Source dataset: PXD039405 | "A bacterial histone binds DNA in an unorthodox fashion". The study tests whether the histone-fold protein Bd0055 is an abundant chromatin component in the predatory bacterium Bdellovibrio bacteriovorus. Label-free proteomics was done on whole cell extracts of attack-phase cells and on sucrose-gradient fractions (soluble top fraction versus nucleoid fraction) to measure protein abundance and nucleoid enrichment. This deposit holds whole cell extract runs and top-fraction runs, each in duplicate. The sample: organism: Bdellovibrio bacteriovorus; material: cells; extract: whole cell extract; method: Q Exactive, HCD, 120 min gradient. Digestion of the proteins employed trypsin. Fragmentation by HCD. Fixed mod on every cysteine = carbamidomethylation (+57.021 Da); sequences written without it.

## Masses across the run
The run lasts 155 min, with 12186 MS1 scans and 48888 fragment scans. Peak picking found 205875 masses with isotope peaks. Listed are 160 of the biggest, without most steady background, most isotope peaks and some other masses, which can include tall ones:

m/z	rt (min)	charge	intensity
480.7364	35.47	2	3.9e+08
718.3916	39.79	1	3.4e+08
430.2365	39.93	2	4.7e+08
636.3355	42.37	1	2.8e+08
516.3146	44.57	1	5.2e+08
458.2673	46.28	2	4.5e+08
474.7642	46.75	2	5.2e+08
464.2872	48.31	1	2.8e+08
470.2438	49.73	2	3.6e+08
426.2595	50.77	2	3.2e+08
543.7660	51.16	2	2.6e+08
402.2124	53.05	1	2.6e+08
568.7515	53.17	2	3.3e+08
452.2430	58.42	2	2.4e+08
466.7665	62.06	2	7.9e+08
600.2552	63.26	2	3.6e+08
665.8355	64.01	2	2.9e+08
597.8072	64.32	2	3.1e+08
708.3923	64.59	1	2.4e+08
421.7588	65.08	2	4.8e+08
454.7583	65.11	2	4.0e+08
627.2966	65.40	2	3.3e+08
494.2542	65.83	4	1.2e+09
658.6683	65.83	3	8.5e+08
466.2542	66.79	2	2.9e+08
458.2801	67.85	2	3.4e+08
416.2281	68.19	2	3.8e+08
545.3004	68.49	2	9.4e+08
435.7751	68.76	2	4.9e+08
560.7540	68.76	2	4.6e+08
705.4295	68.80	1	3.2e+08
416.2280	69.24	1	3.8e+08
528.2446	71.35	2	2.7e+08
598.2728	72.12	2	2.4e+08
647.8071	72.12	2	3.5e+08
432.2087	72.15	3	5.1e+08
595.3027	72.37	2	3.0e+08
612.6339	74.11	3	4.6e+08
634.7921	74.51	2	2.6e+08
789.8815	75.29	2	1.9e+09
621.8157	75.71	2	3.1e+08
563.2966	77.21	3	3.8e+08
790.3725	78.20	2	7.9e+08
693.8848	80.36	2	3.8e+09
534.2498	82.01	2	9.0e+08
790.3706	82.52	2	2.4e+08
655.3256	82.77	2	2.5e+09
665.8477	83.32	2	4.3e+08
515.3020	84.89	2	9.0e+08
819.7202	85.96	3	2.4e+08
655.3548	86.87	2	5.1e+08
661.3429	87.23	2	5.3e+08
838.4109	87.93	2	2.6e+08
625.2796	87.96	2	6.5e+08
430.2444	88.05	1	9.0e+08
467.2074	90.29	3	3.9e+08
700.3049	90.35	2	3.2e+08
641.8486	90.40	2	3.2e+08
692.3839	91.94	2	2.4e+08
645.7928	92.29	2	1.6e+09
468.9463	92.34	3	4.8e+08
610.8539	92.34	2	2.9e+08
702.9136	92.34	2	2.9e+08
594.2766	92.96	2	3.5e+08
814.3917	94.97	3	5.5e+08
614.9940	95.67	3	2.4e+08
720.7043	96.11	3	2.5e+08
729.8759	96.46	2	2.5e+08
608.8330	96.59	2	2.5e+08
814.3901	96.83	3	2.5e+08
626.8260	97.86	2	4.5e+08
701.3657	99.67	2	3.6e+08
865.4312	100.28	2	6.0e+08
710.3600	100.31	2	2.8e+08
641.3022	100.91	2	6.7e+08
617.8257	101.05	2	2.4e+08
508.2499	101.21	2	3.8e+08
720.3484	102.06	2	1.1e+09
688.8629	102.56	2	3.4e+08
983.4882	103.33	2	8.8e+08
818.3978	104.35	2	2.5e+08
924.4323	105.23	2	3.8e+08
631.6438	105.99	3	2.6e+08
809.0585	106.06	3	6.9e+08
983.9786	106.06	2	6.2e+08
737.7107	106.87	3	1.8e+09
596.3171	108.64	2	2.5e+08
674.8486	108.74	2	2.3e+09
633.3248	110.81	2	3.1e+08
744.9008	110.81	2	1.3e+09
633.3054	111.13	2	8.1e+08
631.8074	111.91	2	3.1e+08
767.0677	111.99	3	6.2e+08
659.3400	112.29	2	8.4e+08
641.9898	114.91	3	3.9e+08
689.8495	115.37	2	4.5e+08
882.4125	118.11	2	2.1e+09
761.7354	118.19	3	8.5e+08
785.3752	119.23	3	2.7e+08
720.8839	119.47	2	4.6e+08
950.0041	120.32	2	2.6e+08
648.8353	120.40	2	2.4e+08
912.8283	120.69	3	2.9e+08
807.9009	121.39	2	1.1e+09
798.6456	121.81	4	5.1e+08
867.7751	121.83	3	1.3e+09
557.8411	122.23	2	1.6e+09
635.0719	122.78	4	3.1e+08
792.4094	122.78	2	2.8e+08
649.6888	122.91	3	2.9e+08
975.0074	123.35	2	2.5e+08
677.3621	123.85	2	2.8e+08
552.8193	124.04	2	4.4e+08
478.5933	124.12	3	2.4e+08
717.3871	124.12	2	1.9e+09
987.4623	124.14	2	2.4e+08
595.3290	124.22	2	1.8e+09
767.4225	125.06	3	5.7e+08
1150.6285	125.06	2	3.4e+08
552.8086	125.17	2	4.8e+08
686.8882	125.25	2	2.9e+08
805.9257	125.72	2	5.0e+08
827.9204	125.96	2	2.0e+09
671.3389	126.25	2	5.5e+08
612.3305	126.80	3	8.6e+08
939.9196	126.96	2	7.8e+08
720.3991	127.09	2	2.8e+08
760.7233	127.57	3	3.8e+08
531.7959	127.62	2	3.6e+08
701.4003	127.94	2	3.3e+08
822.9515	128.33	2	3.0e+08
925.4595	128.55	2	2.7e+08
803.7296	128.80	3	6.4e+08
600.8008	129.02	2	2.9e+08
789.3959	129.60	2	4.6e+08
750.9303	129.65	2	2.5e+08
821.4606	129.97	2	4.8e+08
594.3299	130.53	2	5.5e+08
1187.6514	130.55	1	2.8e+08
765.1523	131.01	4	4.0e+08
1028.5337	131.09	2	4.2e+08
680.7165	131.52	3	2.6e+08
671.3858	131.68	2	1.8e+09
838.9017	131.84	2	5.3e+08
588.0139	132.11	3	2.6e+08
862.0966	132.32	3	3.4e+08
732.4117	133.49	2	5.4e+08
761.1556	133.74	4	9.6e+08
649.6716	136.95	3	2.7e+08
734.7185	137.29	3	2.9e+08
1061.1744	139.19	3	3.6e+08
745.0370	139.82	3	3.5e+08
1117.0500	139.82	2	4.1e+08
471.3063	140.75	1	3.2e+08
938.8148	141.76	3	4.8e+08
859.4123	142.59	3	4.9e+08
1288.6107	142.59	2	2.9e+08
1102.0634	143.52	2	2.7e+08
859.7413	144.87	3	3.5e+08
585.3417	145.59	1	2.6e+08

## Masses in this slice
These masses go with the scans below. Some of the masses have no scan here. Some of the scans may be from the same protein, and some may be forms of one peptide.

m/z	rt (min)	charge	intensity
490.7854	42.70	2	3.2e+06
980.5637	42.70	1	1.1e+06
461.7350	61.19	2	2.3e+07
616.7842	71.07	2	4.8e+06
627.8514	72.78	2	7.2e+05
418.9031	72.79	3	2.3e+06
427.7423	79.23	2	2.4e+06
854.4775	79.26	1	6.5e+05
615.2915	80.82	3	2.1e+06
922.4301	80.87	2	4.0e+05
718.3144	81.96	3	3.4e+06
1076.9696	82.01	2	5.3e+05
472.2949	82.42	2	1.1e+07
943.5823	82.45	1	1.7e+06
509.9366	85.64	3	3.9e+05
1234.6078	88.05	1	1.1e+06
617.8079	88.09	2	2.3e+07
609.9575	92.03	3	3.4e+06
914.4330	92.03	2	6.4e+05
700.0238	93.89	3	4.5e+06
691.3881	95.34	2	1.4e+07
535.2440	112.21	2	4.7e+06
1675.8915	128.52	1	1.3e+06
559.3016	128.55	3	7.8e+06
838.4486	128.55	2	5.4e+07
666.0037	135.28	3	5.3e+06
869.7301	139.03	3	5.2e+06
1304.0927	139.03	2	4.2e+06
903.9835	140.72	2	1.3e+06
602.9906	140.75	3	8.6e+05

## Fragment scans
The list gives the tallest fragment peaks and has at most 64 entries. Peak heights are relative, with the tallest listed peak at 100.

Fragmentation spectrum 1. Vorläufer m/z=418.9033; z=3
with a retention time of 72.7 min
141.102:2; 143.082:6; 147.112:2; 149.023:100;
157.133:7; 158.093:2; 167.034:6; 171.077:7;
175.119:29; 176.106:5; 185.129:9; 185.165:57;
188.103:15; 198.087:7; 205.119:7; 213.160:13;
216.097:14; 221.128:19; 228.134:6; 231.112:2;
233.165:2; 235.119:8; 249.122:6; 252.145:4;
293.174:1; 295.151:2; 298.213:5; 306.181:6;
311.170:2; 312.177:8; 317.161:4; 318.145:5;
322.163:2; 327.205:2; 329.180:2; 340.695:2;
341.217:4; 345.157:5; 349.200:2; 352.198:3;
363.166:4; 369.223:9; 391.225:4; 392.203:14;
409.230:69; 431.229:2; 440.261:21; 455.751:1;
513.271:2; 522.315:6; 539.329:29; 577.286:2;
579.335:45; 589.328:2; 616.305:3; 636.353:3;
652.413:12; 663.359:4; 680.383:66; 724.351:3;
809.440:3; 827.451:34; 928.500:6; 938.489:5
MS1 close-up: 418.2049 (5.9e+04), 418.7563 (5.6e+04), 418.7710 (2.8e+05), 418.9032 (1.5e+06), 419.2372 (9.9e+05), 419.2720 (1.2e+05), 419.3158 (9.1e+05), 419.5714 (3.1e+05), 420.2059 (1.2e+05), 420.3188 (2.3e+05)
Identified fragments:
175.119 → y1 +R
312.177 → y2 +H
409.230 → y3 +P
205.119 → y3++
522.315 → y4 +L
579.335 → y5 +G
680.383 → y6 +T
340.695 → y6++
827.451 → y7 +F
928.500 → y8 +T
213.160 → b2 +VI
327.205 → b3 +N
158.093 → y1-NH3
295.151 → y2-NH3
392.203 → y3-NH3
663.359 → y6-NH3
809.440 → y7-H2O
455.751 → y8-H2O++
185.165 → a2
188.103 → NT-CO internal
198.087 → NT-H2O internal
216.097 → NT internal
221.128 → TF-CO internal
228.134 → IN internal
231.112 → TF-H2O internal
235.119 → PH internal
249.122 → TF internal
311.170 → INT-H2O internal
329.180 → INT internal
345.157 → NTF-H2O internal
363.166 → NTF internal
Assignment: VINTFTGLPHR
Match confidence: almost certain, 99%
From: UDP-N-acetylmuramoylalanine--D-glutamate ligase (murD, Q6MIF8)
Likely also present: ALIVAPPR/2 at m/z 418.77, with b2 185.129, b3 298.213, y3 369.223, y4 440.261, y5 539.329, y6 652.413

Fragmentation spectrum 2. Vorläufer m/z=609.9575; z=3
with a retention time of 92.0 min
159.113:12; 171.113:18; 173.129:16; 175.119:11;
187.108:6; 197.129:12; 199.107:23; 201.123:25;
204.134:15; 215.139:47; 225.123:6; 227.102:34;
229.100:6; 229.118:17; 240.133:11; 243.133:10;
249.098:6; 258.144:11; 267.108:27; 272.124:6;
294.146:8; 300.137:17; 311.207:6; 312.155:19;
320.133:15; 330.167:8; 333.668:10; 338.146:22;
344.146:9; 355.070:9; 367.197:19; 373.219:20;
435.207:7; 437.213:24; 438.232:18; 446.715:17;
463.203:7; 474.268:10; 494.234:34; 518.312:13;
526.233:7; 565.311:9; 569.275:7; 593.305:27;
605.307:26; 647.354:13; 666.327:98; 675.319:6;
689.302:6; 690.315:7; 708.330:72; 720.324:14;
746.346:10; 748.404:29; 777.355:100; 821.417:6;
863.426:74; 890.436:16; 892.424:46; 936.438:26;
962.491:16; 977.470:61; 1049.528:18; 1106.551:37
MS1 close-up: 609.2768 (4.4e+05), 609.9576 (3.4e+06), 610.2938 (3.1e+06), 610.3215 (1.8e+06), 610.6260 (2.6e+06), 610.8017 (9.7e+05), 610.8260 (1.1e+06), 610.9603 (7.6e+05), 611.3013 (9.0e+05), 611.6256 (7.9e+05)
Identified fragments:
204.134 → y2 +GK
367.197 → y3 +Y
438.232 → y4 +A
569.275 → y5 +M
666.327 → y6 +P
333.668 → y6++
892.424 → y8 +PE
446.715 → y8++
267.108 → b2 +HE
338.146 → b3 +A
437.213 → b4 +V
494.234 → b5 +G
593.305 → b6 +V
708.330 → b7 +D
821.417 → b8 +L
936.438 → b9 +D
187.108 → y2-NH3
777.355 → y7-H2O
249.098 → b2-H2O
320.133 → b3-H2O
690.315 → b7-H2O
565.311 → a6
199.107 → PE-CO internal
201.123 → DL-CO internal
227.102 → PE internal
229.100 → PM internal
229.118 → DL internal
272.124 → GVD internal
300.137 → PMA internal
344.146 → DLD internal
463.203 → PMAY internal
526.233 → PEPMA internal
Assignment: HEAVGVDLDPEPMAYGK
Match confidence: almost certain, 99%
From: Methyltransferase (Bd0975, Q6MP88)
Likely also present: LGSVDTEMVIR/2 at m/z 610.32, with b2 171.113, y1 175.119, b3 258.144, y4 518.312, y5 647.354, y6 748.404, y7 863.426, y8 962.491, y9 1049.528, y10 1106.551

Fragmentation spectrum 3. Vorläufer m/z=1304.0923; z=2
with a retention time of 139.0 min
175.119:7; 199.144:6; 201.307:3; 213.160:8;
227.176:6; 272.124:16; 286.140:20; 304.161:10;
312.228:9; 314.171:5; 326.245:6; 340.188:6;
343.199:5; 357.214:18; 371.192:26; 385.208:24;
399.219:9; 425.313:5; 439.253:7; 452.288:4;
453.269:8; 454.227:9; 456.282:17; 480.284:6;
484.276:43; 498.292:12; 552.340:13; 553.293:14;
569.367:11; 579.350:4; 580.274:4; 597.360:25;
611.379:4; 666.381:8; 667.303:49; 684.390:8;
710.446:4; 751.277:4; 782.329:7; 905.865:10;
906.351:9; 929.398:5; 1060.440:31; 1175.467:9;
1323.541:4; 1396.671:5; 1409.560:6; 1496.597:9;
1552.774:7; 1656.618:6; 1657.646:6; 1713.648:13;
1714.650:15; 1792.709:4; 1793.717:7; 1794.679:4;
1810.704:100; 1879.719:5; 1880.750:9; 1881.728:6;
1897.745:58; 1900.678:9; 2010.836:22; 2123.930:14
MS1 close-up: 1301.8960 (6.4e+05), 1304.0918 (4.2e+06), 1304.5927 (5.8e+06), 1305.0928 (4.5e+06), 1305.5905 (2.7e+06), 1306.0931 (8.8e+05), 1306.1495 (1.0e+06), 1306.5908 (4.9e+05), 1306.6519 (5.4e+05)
Identified fragments:
175.119 → y1 +R
304.161 → y2 +E
580.274 → y4 +FE
667.303 → y5 +S
782.329 → y6 +D
929.398 → y7 +F
1060.440 → y8 +M
1175.467 → y9 +D
1409.560 → y11 +SF
1496.597 → y12 +S
1656.618 → y13 +C
1713.648 → y14 +G
1810.704 → y15 +P
905.865 → y15++
1897.745 → y16 +S
2010.836 → y17 +L
286.140 → b3 +IGD
385.208 → b4 +V
484.276 → b5 +V
597.360 → b6 +L
710.446 → b7 +L
1792.709 → y15-H2O
1879.719 → y16-H2O
579.350 → b6-H2O
357.214 → a4
456.282 → a5
569.367 → a6
199.144 → VV internal
213.160 → VL internal
227.176 → LL internal
272.124 → GDV internal
312.228 → VVL internal
314.171 → DVV internal
326.245 → VLL internal
371.192 → GDVV internal
425.313 → VVLL internal
1714.650 → y14 isotope
1793.717 → y15-H2O isotope
Assignment: IGDVVLLSPGCSSFDMFDSFEER
Match confidence: almost certain, 99%
From: UDP-N-acetylmuramoylalanine--D-glutamate ligase (murD, Q6MIF8)

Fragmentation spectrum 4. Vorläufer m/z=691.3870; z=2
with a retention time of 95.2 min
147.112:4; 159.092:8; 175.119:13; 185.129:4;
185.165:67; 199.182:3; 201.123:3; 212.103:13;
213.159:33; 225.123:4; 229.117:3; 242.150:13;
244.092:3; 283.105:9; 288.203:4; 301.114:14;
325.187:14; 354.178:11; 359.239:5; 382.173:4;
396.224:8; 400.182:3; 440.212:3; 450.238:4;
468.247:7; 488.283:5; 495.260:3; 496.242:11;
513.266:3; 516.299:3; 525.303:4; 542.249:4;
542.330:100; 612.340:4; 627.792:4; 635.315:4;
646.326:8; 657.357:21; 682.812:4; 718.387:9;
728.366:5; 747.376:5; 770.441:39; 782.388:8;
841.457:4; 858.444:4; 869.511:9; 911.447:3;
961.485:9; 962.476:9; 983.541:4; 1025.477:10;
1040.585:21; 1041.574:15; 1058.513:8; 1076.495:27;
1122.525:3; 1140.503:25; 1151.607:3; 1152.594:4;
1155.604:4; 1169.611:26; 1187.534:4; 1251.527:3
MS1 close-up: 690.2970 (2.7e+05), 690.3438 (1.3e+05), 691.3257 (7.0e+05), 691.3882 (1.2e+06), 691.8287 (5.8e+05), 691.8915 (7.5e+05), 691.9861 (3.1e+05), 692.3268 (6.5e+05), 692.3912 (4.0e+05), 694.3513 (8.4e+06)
Identified fragments:
147.112 → y1 +K
542.330 → y5
657.357 → y6 +D
770.441 → y7 +L
869.511 → y8 +V
983.541 → y9 +N
1040.585 → y10 +G
1169.611 → y11 +E
213.159 → b2 +LV
513.266 → b5 +EGN
612.340 → b6 +V
201.123 → y2-NH3
525.303 → y5-NH3
1151.607 → y11-H2O
1152.594 → y11-NH3
495.260 → b5-H2O
496.242 → b5-NH3
185.165 → a2
185.129 → LA internal
212.103 → PN internal
229.117 → VE internal
283.105 → EGN-H2O internal
301.114 → EGN internal
325.187 → PNL internal
396.224 → PNLA internal
400.182 → VEGN internal
440.212 → LDPN internal
Assignment: LVEGNVLDPNLAK
Match confidence: almost certain, 99%
From: Methyltransferase (Bd0975, Q6MP88)
Likely also present: LQDNEFM[+15.9949]EALR/2 at m/z 691.32, with y1 175.119, b2 242.150, y2 288.203, y3 359.239, y4 488.283, y5 635.315, y6 782.388, y8 1025.477, y9 1140.503

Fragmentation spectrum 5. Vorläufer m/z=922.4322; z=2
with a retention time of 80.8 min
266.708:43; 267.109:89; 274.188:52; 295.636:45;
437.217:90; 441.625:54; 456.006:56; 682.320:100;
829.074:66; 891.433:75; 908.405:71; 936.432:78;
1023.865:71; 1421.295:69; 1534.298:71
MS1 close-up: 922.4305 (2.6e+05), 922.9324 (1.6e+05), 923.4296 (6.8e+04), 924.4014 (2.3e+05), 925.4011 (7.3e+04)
Relative to scan 2, this peptide measures about 16.00 Da heavier. Recurring here: that scan's b2, b4 and b9. Shifted by that mass: scan 2's y6 to 682.320, y8 to 908.405.
Identified fragments:
682.320 → y6
908.405 → y8 +PE
267.109 → b2 +HE
437.217 → b4 +AV
936.432 → b9
Assignment: HEAVGVDLDPEPM[+15.9949]AYGK
Match confidence: highly likely, 90%
From: Methyltransferase (Bd0975, Q6MP88)

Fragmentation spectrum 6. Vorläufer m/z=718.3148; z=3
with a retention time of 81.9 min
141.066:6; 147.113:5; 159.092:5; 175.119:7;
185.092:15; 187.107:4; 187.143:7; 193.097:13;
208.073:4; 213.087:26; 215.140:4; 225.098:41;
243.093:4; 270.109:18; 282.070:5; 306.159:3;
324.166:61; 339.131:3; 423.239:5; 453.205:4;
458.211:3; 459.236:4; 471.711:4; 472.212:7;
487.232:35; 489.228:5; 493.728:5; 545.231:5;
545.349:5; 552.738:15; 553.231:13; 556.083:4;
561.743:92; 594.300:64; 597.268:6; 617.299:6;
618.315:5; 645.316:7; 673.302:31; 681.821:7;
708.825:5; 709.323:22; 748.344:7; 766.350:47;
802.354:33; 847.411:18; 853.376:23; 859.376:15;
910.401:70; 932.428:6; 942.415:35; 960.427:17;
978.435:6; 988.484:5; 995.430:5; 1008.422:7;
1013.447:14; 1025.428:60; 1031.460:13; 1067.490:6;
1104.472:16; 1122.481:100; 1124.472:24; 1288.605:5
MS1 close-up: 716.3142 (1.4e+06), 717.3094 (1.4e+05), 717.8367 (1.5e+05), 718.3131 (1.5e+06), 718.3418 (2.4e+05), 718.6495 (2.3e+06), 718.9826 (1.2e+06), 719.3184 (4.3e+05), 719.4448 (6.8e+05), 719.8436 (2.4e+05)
Identified fragments:
175.119 → y1 +R
423.239 → y3 +FT
594.300 → y5 +GN
709.323 → y6 +D
766.350 → y7 +G
853.376 → y8 +S
910.401 → y9 +G
1025.428 → y10 +D
1122.481 → y11 +P
561.743 → y11++
597.268 → y12++ +A
225.098 → b2 +SH
324.166 → b3 +V
487.232 → b4 +Y
673.302 → b5 +W
802.354 → b6 +E
859.376 → b7 +G
960.427 → b8 +T
1031.460 → b9 +A
748.344 → y7-H2O
1104.472 → y11-H2O
552.738 → y11-H2O++
553.231 → y11-NH3++
306.159 → b3-H2O
942.415 → b8-H2O
471.711 → b8-H2O++
1013.447 → b9-H2O
459.236 → a4
645.316 → a5
932.428 → a8
185.092 → PD-CO internal
213.087 → PD internal
270.109 → PDG internal
159.092 → immonium W
Assignment: SHVYWEGTAPDGSGDGNFTR
Match confidence: almost certain, 99%
From: Methyltransferase (Bd0975, Q6MP88)

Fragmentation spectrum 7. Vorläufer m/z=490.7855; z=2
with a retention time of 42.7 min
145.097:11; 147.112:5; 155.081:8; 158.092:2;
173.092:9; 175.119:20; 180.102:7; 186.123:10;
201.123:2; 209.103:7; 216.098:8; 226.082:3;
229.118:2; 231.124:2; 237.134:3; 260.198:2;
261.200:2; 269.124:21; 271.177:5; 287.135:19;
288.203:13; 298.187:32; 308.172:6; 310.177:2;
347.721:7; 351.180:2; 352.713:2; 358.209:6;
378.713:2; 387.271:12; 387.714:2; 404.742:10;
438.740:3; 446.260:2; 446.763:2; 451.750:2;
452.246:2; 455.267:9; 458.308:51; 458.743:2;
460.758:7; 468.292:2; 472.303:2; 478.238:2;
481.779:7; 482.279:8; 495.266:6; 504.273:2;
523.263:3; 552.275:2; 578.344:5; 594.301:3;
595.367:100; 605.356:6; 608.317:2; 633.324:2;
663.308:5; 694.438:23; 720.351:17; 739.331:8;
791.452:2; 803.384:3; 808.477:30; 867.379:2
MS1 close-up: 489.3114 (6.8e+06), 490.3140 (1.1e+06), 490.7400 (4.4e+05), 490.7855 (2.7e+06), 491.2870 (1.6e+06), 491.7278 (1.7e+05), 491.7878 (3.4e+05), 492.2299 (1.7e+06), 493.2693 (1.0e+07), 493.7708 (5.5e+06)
Identified fragments:
175.119 → y1 +R
288.203 → y2 +L
387.271 → y3 +V
458.308 → y4 +A
595.367 → y5 +H
298.187 → y5++
694.438 → y6 +V
347.721 → y6++
808.477 → y7 +N
404.742 → y7++
455.267 → y8++ +T
173.092 → b2 +AT
287.135 → b3 +N
523.263 → b5 +VH
594.301 → b6 +A
158.092 → y1-NH3
271.177 → y2-NH3
578.344 → y5-NH3
791.452 → y7-NH3
446.260 → y8-H2O++
155.081 → b2-H2O
269.124 → b3-H2O
145.097 → a2
495.266 → a5
481.779 → precursor-H2O++
209.103 → HA internal
216.098 → TN internal
237.134 → VH internal
308.172 → VHA internal
351.180 → NVH internal
446.763 → y8-H2O++ isotope
482.279 → precursor-H2O++ isotope
Assignment: ATNVHAVLR
Match confidence: almost certain, 99%
From: UDP-N-acetylmuramoylalanine--D-glutamate ligase (murD, Q6MIF8)

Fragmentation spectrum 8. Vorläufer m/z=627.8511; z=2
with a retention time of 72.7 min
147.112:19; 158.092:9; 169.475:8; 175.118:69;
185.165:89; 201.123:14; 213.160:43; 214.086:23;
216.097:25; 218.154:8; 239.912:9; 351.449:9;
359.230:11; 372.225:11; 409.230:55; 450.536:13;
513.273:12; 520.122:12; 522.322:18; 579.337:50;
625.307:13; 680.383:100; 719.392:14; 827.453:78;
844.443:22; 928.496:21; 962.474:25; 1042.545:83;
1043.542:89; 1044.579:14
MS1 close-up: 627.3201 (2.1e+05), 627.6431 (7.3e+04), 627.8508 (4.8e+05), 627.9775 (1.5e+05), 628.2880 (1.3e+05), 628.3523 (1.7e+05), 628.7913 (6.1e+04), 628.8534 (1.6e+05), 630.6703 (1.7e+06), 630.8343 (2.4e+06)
The same neutral mass as scan 1, at another charge and at about the same time. The peaks in common include that scan's b2, y1, y3, y5, y6, y7 and y8.
Identified fragments:
175.118 → y1 +R
409.230 → y3 +PH
579.337 → y5 +GL
680.383 → y6 +T
827.453 → y7 +F
928.496 → y8 +T
1042.545 → y9 +N
213.160 → b2 +VI
158.092 → y1-NH3
185.165 → a2
216.097 → NT internal
1043.542 → y9 isotope
Assignment: VINTFTGLPHR
Match confidence: almost certain, 99%
From: UDP-N-acetylmuramoylalanine--D-glutamate ligase (murD, Q6MIF8)

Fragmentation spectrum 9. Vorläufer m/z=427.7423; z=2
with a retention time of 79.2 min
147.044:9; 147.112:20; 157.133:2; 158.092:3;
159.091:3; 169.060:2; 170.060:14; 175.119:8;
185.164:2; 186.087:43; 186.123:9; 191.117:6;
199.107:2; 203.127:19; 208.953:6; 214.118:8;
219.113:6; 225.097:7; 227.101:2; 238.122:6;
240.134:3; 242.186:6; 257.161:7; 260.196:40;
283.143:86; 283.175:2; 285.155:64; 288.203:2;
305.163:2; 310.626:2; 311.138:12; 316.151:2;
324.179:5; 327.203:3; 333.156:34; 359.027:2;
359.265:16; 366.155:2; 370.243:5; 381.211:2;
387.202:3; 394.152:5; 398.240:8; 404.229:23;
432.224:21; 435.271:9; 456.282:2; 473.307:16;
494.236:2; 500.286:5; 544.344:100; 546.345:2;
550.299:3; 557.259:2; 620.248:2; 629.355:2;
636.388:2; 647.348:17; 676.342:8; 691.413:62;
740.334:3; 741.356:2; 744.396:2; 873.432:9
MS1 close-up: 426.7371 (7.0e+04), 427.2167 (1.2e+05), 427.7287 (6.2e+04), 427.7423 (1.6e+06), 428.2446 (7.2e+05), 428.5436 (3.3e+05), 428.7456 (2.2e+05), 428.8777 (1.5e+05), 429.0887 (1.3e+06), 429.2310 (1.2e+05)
Identified fragments:
147.112 → y1 +K
260.196 → y2 +L
359.265 → y3 +V
473.307 → y4 +N
544.344 → y5 +A
691.413 → y6 +F
311.138 → b2 +YF
242.186 → y2-H2O
456.282 → y4-NH3
283.143 → a2
158.092 → AN-CO internal
186.087 → AN internal
186.123 → NV-CO internal
191.117 → FA-CO internal
214.118 → NV internal
219.113 → FA internal
285.155 → ANV internal
327.203 → NVL internal
333.156 → FAN internal
398.240 → ANVL internal
432.224 → FANV internal
Assignment: YFANVLK
Match confidence: almost certain, 99%
From: Methyltransferase (Bd0975, Q6MP88)

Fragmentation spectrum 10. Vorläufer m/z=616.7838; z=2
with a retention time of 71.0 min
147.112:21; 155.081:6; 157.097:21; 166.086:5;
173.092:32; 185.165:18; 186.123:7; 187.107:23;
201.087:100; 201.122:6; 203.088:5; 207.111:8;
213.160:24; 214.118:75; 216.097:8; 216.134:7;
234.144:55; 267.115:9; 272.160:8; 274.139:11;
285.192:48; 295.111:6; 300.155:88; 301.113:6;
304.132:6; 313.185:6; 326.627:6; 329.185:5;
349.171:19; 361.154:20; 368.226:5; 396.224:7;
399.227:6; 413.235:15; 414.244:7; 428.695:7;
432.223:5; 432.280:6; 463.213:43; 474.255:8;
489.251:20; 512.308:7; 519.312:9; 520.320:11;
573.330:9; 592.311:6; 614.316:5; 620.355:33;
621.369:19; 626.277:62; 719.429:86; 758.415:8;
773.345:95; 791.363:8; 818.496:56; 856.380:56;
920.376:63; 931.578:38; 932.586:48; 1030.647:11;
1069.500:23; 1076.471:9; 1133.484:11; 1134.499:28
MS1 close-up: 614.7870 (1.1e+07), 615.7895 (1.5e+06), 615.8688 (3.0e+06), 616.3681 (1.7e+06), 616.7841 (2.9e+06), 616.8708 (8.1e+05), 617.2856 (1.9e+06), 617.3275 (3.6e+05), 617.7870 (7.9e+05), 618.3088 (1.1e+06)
Identified fragments:
147.112 → y1 +K
234.144 → y2 +S
349.171 → y3 +D
463.213 → y4 +N
626.277 → y5 +Y
773.345 → y6 +F
920.376 → y7 +M[+15.9949]
1076.471 → y9 +GV
1133.484 → y10 +G
157.097 → b2 +VG
214.118 → b3 +G
313.185 → b4 +V
216.134 → y2-H2O
856.380 → y7-CH4SO
396.224 → b5-CH4SO
186.123 → a3
285.192 → a4
304.132 → GVM[+15.9949] internal
361.154 → GGVM[+15.9949] internal
Assignment: VGGVM[+15.9949]FYNDSK
Match confidence: almost certain, 99%
From: UDP-N-acetylmuramoylalanine--D-glutamate ligase (murD, Q6MIF8)

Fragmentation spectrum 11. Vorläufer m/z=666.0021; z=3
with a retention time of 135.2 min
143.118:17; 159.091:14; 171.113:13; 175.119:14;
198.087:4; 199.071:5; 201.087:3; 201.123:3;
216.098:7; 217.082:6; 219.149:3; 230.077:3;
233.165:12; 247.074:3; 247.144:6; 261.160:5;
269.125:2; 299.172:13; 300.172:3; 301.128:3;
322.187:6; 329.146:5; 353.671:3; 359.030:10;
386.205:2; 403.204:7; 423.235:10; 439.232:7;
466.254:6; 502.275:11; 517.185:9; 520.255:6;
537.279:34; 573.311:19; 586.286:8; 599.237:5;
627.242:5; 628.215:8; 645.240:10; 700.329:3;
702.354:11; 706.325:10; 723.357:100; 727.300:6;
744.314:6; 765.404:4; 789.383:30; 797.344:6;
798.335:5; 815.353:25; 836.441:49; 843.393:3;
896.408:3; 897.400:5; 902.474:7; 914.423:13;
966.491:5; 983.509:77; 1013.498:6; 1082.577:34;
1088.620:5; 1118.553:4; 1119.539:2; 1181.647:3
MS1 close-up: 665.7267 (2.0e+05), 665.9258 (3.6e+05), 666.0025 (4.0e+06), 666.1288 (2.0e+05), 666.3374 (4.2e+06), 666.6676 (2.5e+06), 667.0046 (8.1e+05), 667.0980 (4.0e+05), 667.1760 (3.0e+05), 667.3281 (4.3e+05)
Identified fragments:
175.119 → y1 +R
322.187 → y2 +F
423.235 → y3 +T
537.279 → y4 +N
723.357 → y5 +W
836.441 → y6 +I
983.509 → y7 +F
1082.577 → y8 +V
1181.647 → y9 +V
171.113 → b2 +AV
299.172 → b3 +Q
386.205 → b4 +S
586.286 → b6 +AE
700.329 → b7 +N
815.353 → b8 +D
914.423 → b9 +V
1013.498 → b10 +V
520.255 → y4-NH3
706.325 → y5-NH3
353.671 → y5-NH3++
966.491 → y7-NH3
439.232 → b5-H2O
797.344 → b8-H2O
798.335 → b8-NH3
896.408 → b9-H2O
897.400 → b9-NH3
143.118 → a2
198.087 → QS-H2O internal
201.087 → AE internal
216.098 → QS internal
219.149 → VF-CO internal
230.077 → ND internal
233.165 → FI-CO internal
247.144 → VF internal
261.160 → FI internal
300.172 → IW internal
301.128 → WN internal
329.146 → NDV internal
159.091 → immonium W
Assignment: AVQSAENDVVFIWNTFR
Match confidence: almost certain, 99%
From: Methyltransferase (Bd0975, Q6MP88)

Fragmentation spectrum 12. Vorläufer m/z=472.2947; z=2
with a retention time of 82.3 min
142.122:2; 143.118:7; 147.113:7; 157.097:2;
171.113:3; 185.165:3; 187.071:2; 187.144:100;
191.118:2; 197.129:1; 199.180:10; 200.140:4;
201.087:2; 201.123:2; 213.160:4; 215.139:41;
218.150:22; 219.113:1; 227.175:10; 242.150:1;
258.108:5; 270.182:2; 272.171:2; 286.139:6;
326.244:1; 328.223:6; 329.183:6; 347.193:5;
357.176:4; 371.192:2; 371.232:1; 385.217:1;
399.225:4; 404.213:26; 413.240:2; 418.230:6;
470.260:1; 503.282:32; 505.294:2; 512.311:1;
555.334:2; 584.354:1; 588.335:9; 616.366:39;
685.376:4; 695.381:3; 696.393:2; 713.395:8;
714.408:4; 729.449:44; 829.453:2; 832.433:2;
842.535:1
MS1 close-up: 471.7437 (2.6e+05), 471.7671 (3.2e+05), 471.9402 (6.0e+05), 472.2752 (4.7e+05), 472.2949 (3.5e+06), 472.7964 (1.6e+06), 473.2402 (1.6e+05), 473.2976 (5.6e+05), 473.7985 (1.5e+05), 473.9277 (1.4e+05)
Identified fragments:
147.113 → y1 +K
218.150 → y2 +A
347.193 → y3 +E
404.213 → y4 +G
503.282 → y5 +V
616.366 → y6 +L
729.449 → y7 +I
842.535 → y8 +L
215.139 → b2 +TL
328.223 → b3 +I
200.140 → y2-H2O
201.123 → y2-NH3
329.183 → y3-H2O
197.129 → b2-H2O
187.144 → a2
157.097 → VG internal
185.165 → LV-CO internal
187.071 → GE internal
199.180 → LI-CO internal
201.087 → EA internal
213.160 → LV internal
227.175 → LI internal
258.108 → GEA internal
270.182 → LVG internal
286.139 → VGE internal
326.244 → ILV internal
357.176 → VGEA internal
399.225 → LVGE internal
Assignment: TLILVGEAK
Match confidence: almost certain, 99%
From: UDP-N-acetylmuramoylalanine--D-glutamate ligase (murD, Q6MIF8)

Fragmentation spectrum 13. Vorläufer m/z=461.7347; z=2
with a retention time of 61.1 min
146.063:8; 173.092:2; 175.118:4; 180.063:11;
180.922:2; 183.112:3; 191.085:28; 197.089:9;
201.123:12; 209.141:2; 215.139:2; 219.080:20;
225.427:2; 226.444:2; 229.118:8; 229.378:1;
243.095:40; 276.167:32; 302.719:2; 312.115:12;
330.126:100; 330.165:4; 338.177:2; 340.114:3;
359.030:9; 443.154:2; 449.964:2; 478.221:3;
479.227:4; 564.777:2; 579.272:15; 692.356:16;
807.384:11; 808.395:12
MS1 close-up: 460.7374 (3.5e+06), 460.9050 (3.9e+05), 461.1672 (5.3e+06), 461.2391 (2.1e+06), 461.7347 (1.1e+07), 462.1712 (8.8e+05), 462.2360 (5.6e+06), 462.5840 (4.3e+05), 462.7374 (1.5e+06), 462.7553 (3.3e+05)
Identified fragments: none made
Assignment: unassigned

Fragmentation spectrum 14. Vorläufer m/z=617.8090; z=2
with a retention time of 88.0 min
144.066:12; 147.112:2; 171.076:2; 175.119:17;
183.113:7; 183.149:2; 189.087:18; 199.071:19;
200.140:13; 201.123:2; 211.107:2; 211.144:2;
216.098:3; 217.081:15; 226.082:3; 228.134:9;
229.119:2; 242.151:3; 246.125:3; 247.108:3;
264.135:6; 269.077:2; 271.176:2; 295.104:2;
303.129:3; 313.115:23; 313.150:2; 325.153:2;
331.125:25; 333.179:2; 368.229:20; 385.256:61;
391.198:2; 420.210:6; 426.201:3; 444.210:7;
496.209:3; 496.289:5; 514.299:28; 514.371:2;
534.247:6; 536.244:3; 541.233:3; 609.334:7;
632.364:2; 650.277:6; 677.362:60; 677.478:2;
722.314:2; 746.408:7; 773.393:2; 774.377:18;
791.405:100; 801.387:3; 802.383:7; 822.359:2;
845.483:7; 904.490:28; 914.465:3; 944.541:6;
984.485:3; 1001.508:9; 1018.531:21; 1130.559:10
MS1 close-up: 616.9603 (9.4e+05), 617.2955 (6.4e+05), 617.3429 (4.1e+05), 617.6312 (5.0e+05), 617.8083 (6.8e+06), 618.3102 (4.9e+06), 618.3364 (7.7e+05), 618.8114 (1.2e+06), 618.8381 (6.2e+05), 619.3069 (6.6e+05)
Identified fragments:
175.119 → y1 +R
385.256 → y3 +PL
514.299 → y4 +E
677.362 → y5 +Y
791.405 → y6 +N
904.490 → y7 +L
1018.531 → y8 +N
217.081 → b2 +DT
331.125 → b3 +N
444.210 → b4 +L
271.176 → y2-NH3
368.229 → y3-NH3
496.289 → y4-H2O
773.393 → y6-H2O
774.377 → y6-NH3
1001.508 → y8-NH3
199.071 → b2-H2O
313.115 → b3-H2O
426.201 → b4-H2O
189.087 → a2
303.129 → a3
183.149 → PL-CO internal
200.140 → NL-CO internal
211.144 → PL internal
216.098 → TN internal
228.134 → NL internal
391.198 → LNY internal
Assignment: DTNLNYEPLR
Match confidence: almost certain, 99%
From: UDP-N-acetylmuramoylalanine--D-glutamate ligase (murD, Q6MIF8)

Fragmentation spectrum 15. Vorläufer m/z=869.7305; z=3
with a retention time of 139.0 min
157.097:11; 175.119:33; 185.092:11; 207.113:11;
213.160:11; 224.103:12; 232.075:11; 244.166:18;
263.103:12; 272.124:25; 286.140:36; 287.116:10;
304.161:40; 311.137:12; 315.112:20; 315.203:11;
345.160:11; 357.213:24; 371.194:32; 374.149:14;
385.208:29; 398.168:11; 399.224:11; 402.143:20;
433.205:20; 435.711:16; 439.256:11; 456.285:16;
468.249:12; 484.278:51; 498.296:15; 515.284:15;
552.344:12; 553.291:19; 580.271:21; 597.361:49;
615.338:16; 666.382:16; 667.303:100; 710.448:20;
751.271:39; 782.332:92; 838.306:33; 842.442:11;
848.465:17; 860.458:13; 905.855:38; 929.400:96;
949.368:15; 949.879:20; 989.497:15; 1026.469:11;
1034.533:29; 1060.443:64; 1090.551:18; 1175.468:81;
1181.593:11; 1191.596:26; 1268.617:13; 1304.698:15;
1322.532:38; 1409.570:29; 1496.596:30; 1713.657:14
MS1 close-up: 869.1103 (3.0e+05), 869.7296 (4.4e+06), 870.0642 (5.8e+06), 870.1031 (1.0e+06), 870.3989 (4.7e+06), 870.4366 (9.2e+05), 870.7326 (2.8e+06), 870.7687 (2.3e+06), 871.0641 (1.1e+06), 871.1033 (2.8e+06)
Same neutral mass as scan 3, at another charge and at about the same time. Recurring here: that scan's y6, y7, y8, y9, y11, y12, y14 and y15++.
Identified fragments:
175.119 → y1 +R
304.161 → y2 +E
433.205 → y3 +E
580.271 → y4 +F
667.303 → y5 +S
782.332 → y6 +D
929.400 → y7 +F
1060.443 → y8 +M
1175.468 → y9 +D
1322.532 → y10 +F
1409.570 → y11 +S
1496.596 → y12 +S
1713.657 → y14 +GC
905.855 → y15++ +P
949.368 → y16++ +S
286.140 → b3 +IGD
385.208 → b4 +V
484.278 → b5 +V
597.361 → b6 +L
710.448 → b7 +L
357.213 → a4
456.285 → a5
157.097 → SP-CO internal
185.092 → SP internal
213.160 → VL internal
263.103 → FD internal
272.124 → GDV internal
315.112 → PGC internal
371.194 → GDVV internal
402.143 → SPGC internal
Assignment: IGDVVLLSPGCSSFDMFDSFEER
Match confidence: almost certain, 99%
From: UDP-N-acetylmuramoylalanine--D-glutamate ligase (murD, Q6MIF8)

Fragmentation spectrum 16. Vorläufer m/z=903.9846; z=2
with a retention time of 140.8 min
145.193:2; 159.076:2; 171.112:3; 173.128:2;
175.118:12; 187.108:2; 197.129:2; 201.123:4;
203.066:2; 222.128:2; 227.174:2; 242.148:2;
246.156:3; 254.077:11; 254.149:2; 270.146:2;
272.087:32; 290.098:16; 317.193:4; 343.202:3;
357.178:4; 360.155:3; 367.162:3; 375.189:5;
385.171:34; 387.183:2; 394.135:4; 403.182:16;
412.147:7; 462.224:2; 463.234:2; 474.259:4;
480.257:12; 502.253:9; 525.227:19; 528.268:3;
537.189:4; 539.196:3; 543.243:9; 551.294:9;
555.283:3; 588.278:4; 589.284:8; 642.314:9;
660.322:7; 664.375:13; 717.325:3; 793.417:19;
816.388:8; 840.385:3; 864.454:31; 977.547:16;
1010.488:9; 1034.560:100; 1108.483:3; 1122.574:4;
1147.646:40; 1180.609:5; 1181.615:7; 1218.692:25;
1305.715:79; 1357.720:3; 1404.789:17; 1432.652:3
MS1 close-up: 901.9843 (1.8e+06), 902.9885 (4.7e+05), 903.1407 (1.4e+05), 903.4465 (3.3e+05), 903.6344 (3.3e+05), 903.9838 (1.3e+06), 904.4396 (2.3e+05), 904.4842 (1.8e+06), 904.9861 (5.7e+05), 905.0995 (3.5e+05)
Identified fragments:
175.118 → y1 +R
246.156 → y2 +A
317.193 → y3 +A
480.257 → y4 +Y
551.294 → y5 +A
664.375 → y6 +L
793.417 → y7 +E
864.454 → y8 +A
977.547 → y9 +L
1034.560 → y10 +G
1147.646 → y11 +I
1218.692 → y12 +A
1305.715 → y13 +S
1404.789 → y14 +V
203.066 → b2 +DS
290.098 → b3 +S
403.182 → b4 +L
502.253 → b5 +V
589.284 → b6 +S
660.322 → b7 +A
463.234 → y4-NH3
272.087 → b3-H2O
385.171 → b4-H2O
642.314 → b7-H2O
375.189 → a4
474.259 → a5
159.076 → SA internal
171.112 → IG internal
173.128 → SL-CO internal
187.108 → VS internal
201.123 → SL internal
242.148 → AIG internal
Assignment: DSSLVSAIGLAELAYAAR
Match confidence: almost certain, 99%
From: Putative glutamine transport system permease protein GlnP (glnP, Q6MPM4)

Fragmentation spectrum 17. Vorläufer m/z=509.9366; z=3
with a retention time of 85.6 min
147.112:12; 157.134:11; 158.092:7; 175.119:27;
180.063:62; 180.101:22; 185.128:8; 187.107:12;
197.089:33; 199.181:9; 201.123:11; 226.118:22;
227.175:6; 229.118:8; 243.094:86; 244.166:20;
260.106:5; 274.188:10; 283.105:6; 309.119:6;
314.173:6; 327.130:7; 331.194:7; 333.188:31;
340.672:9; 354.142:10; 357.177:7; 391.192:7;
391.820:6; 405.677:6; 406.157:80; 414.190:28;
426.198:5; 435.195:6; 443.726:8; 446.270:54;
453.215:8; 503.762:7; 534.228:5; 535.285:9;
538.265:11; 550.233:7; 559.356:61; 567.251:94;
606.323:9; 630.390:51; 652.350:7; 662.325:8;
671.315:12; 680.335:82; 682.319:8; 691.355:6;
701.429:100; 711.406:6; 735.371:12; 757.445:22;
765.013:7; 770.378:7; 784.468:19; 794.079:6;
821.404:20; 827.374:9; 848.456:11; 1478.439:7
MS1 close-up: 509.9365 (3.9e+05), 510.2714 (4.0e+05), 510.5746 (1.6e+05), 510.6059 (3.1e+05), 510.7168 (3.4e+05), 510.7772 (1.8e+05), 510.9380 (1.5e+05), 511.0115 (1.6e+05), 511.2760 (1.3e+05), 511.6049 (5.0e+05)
Identified fragments:
175.119 → y1 +R
333.188 → y3 +AS
446.270 → y4 +L
559.356 → y5 +I
630.390 → y6 +A
701.429 → y7 +A
848.456 → y8 +M[+15.9949]
652.350 → y12++
453.215 → b4
567.251 → b5 +N
680.335 → b6 +I
340.672 → b6++
827.374 → b7 +M[+15.9949]
414.190 → b7++
158.092 → y1-NH3
784.468 → y8-CH4SO
435.195 → b4-H2O
550.233 → b5-NH3
662.325 → b6-H2O
405.677 → b7-NH3++
157.134 → AI-CO internal
185.128 → AI internal
187.107 → SV internal
199.181 → IL-CO internal
201.123 → VE-CO internal
227.175 → IL internal
229.118 → VE internal
357.177 → ENI internal
Assignment: HSVENIM[+15.9949]AAILASR
Match confidence: about even, 50%
Also possible: HSVENLM[+15.9949]AAILASR [about even, 50%]
The I/L forms fit the peaks equally well.
From: UDP-N-acetylmuramoylalanine--D-glutamate ligase (murD, Q6MIF8)

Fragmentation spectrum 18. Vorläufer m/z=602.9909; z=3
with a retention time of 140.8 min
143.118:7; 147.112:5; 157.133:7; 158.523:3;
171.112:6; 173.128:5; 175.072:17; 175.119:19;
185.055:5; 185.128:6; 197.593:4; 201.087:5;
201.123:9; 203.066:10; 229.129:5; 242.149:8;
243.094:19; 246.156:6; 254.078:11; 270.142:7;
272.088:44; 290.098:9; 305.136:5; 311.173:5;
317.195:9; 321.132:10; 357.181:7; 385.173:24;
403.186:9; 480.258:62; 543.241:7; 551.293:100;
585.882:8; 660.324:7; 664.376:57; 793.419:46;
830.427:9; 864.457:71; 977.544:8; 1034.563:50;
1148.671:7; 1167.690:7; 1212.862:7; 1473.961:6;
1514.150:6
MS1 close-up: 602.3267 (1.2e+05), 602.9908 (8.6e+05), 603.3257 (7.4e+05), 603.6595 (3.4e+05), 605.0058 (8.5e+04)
The same neutral mass as scan 16, in a different charge state and at about the same time. The peaks in common include that scan's y3, y4, y5, y6, y7, y8, y9 and y10.
Identified fragments:
175.119 → y1 +R
246.156 → y2 +A
317.195 → y3 +A
480.258 → y4 +Y
551.293 → y5 +A
664.376 → y6 +L
793.419 → y7 +E
864.457 → y8 +A
977.544 → y9 +L
1034.563 → y10 +G
203.066 → b2 +DS
290.098 → b3 +S
403.186 → b4 +L
660.324 → b7 +VSA
830.427 → b9 +IG
229.129 → y2-NH3
185.055 → b2-H2O
272.088 → b3-H2O
385.173 → b4-H2O
175.072 → a2
143.118 → IG-CO internal
157.133 → AI-CO internal
171.112 → IG internal
173.128 → SL-CO internal
185.128 → AI internal
201.087 → AE internal
201.123 → SL internal
242.149 → AIG internal
Assignment: DSSLVSAIGLAELAYAAR
Match confidence: almost certain, 99%
From: Putative glutamine transport system permease protein GlnP (glnP, Q6MPM4)

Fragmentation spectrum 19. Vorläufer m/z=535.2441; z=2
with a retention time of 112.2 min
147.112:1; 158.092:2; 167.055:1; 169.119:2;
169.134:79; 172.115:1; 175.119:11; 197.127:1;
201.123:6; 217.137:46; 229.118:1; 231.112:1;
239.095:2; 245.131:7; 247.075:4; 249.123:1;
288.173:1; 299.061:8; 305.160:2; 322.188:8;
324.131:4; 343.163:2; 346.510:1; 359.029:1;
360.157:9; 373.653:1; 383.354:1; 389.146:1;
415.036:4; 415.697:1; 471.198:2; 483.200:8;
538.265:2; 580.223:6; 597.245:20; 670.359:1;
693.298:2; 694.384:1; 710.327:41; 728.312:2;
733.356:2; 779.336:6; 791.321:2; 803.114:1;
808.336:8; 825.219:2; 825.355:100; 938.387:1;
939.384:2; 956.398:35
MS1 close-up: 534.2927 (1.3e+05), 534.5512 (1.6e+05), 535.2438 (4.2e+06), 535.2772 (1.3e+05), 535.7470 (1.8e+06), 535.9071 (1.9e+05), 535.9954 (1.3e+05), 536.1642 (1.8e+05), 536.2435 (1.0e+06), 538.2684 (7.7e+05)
Identified fragments:
175.119 → y1 +R
322.188 → y2 +F
710.327 → y6
229.118 → b2 +DI
360.157 → b3 +M
158.092 → y1-NH3
305.160 → y2-NH3
693.298 → y6-NH3
201.123 → a2
Assignment: DIMMEAGFR
Match confidence: less likely, 20%
Also possible: IDMMEAGFR [less likely, 10%]; something unlisted [more likely than not, 70%]
These differ by one swap of neighbours.
From: a variant or close relative of Methyltransferase (Bd0975, Q6MP88), if the peptide is right

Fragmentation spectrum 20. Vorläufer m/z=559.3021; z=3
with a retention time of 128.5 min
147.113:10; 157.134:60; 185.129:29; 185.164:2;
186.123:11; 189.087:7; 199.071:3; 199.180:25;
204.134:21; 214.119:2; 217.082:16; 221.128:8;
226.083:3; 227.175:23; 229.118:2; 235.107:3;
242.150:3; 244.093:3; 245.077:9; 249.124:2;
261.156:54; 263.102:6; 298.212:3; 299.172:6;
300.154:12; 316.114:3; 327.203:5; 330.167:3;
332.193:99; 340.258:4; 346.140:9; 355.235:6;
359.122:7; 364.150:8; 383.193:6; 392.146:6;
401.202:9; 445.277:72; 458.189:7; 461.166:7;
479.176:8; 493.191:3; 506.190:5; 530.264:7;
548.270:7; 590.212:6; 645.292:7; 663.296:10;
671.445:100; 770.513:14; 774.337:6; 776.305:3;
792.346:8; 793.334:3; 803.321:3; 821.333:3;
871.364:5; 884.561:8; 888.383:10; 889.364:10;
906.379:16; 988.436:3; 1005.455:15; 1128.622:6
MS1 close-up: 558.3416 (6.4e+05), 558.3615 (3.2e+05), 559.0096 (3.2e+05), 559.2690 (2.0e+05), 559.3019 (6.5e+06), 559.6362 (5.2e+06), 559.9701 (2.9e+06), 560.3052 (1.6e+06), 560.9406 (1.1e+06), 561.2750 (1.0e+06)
Identified fragments:
147.113 → y1 +K
204.134 → y2 +G
261.156 → y3 +G
332.193 → y4 +A
445.277 → y5 +I
671.445 → y7 +IL
770.513 → y8 +V
884.561 → y9 +N
1128.622 → y11 +DE
185.129 → b2 +AL
300.154 → b3 +D
401.202 → b4 +T
548.270 → b5 +F
663.296 → b6 +D
792.346 → b7 +E
906.379 → b8 +N
1005.455 → b9 +V
186.123 → y2-H2O
383.193 → b4-H2O
530.264 → b5-H2O
645.292 → b6-H2O
774.337 → b7-H2O
888.383 → b8-H2O
889.364 → b8-NH3
988.436 → b9-NH3
157.134 → a2
189.087 → DT-CO internal
199.071 → DT-H2O internal
199.180 → IL-CO internal
214.119 → NV internal
217.082 → DT internal
221.128 → TF-CO internal
226.083 → EN-H2O internal
227.175 → IL internal
229.118 → LD internal
235.107 → FD-CO internal
242.150 → IAG internal
244.093 → EN internal
245.077 → DE internal
249.124 → TF internal
263.102 → FD internal
298.212 → LIA internal
299.172 → IAGG internal
327.203 → NVI internal
330.167 → LDT internal
340.258 → ILI internal
346.140 → DTF-H2O internal
355.235 → LIAG internal
359.122 → DEN internal
364.150 → DTF internal
392.146 → FDE internal
458.189 → DENV internal
479.176 → DTFD internal
493.191 → TFDE internal
506.190 → FDEN internal
Assignment: ALDTFDENVILIAGGK
Match confidence: almost certain, 99%
From: UDP-N-acetylmuramoylalanine--D-glutamate ligase (murD, Q6MIF8)

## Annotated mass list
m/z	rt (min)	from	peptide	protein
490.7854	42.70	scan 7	ATNVHAVLR	murD
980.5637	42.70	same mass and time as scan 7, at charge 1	ATNVHAVLR	murD
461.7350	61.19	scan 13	unassigned	-
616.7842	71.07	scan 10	VGGVM[+15.9949]FYNDSK	murD
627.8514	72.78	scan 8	VINTFTGLPHR	murD
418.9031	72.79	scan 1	VINTFTGLPHR	murD
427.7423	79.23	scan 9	YFANVLK	Methyltransferase (Q6MP88)
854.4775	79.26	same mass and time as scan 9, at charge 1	YFANVLK	Methyltransferase (Q6MP88)
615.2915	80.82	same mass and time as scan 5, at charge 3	HEAVGVDLDPEPM[+15.9949]AYGK	Methyltransferase (Q6MP88)
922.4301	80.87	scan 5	HEAVGVDLDPEPM[+15.9949]AYGK	Methyltransferase (Q6MP88)
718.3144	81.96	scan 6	SHVYWEGTAPDGSGDGNFTR	Methyltransferase (Q6MP88)
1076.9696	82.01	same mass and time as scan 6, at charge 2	SHVYWEGTAPDGSGDGNFTR	Methyltransferase (Q6MP88)
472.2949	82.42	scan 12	TLILVGEAK	murD
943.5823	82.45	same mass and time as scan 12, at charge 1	TLILVGEAK	murD
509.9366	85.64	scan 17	HSVENIM[+15.9949]AAILASR (I or L uncertain)	murD
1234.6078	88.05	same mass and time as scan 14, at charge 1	DTNLNYEPLR	murD
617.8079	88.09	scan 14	DTNLNYEPLR	murD
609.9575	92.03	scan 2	HEAVGVDLDPEPMAYGK	Methyltransferase (Q6MP88)
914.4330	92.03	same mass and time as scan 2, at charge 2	HEAVGVDLDPEPMAYGK	Methyltransferase (Q6MP88)
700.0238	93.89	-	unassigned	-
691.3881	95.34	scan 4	LVEGNVLDPNLAK	Methyltransferase (Q6MP88)
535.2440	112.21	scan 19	DIMMEAGFR (only a guess)	a variant or close relative of Methyltransferase (Q6MP88), if the peptide is right
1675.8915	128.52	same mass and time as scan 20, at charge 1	ALDTFDENVILIAGGK	murD
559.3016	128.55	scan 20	ALDTFDENVILIAGGK	murD
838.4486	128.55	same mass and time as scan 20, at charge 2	ALDTFDENVILIAGGK	murD
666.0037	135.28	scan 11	AVQSAENDVVFIWNTFR	Methyltransferase (Q6MP88)
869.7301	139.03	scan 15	IGDVVLLSPGCSSFDMFDSFEER	murD
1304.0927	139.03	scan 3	IGDVVLLSPGCSSFDMFDSFEER	murD
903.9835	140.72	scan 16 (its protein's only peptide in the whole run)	DSSLVSAIGLAELAYAAR	glnP (rests on one peptide)
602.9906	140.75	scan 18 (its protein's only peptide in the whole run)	DSSLVSAIGLAELAYAAR	glnP (rests on one peptide)

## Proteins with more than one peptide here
- Scans 1, 3, 7, 8, 10, 12, 14, 15, 17 and 20: 8 peptides of UDP-N-acetylmuramoylalanine--D-glutamate ligase (murD, Q6MIF8). These scans cover residues 292-305, 317-327, 334-379, 388-396 and 428-450 of its 462 residues.
- Scans 2, 4, 5, 6, 9 and 11: 5 peptides of Methyltransferase (Bd0975, Q6MP88). These scans cover residues 33-49, 80-96, 113-125, 148-154 and 242-261 of its 279 residues. Scan 19 may belong here too.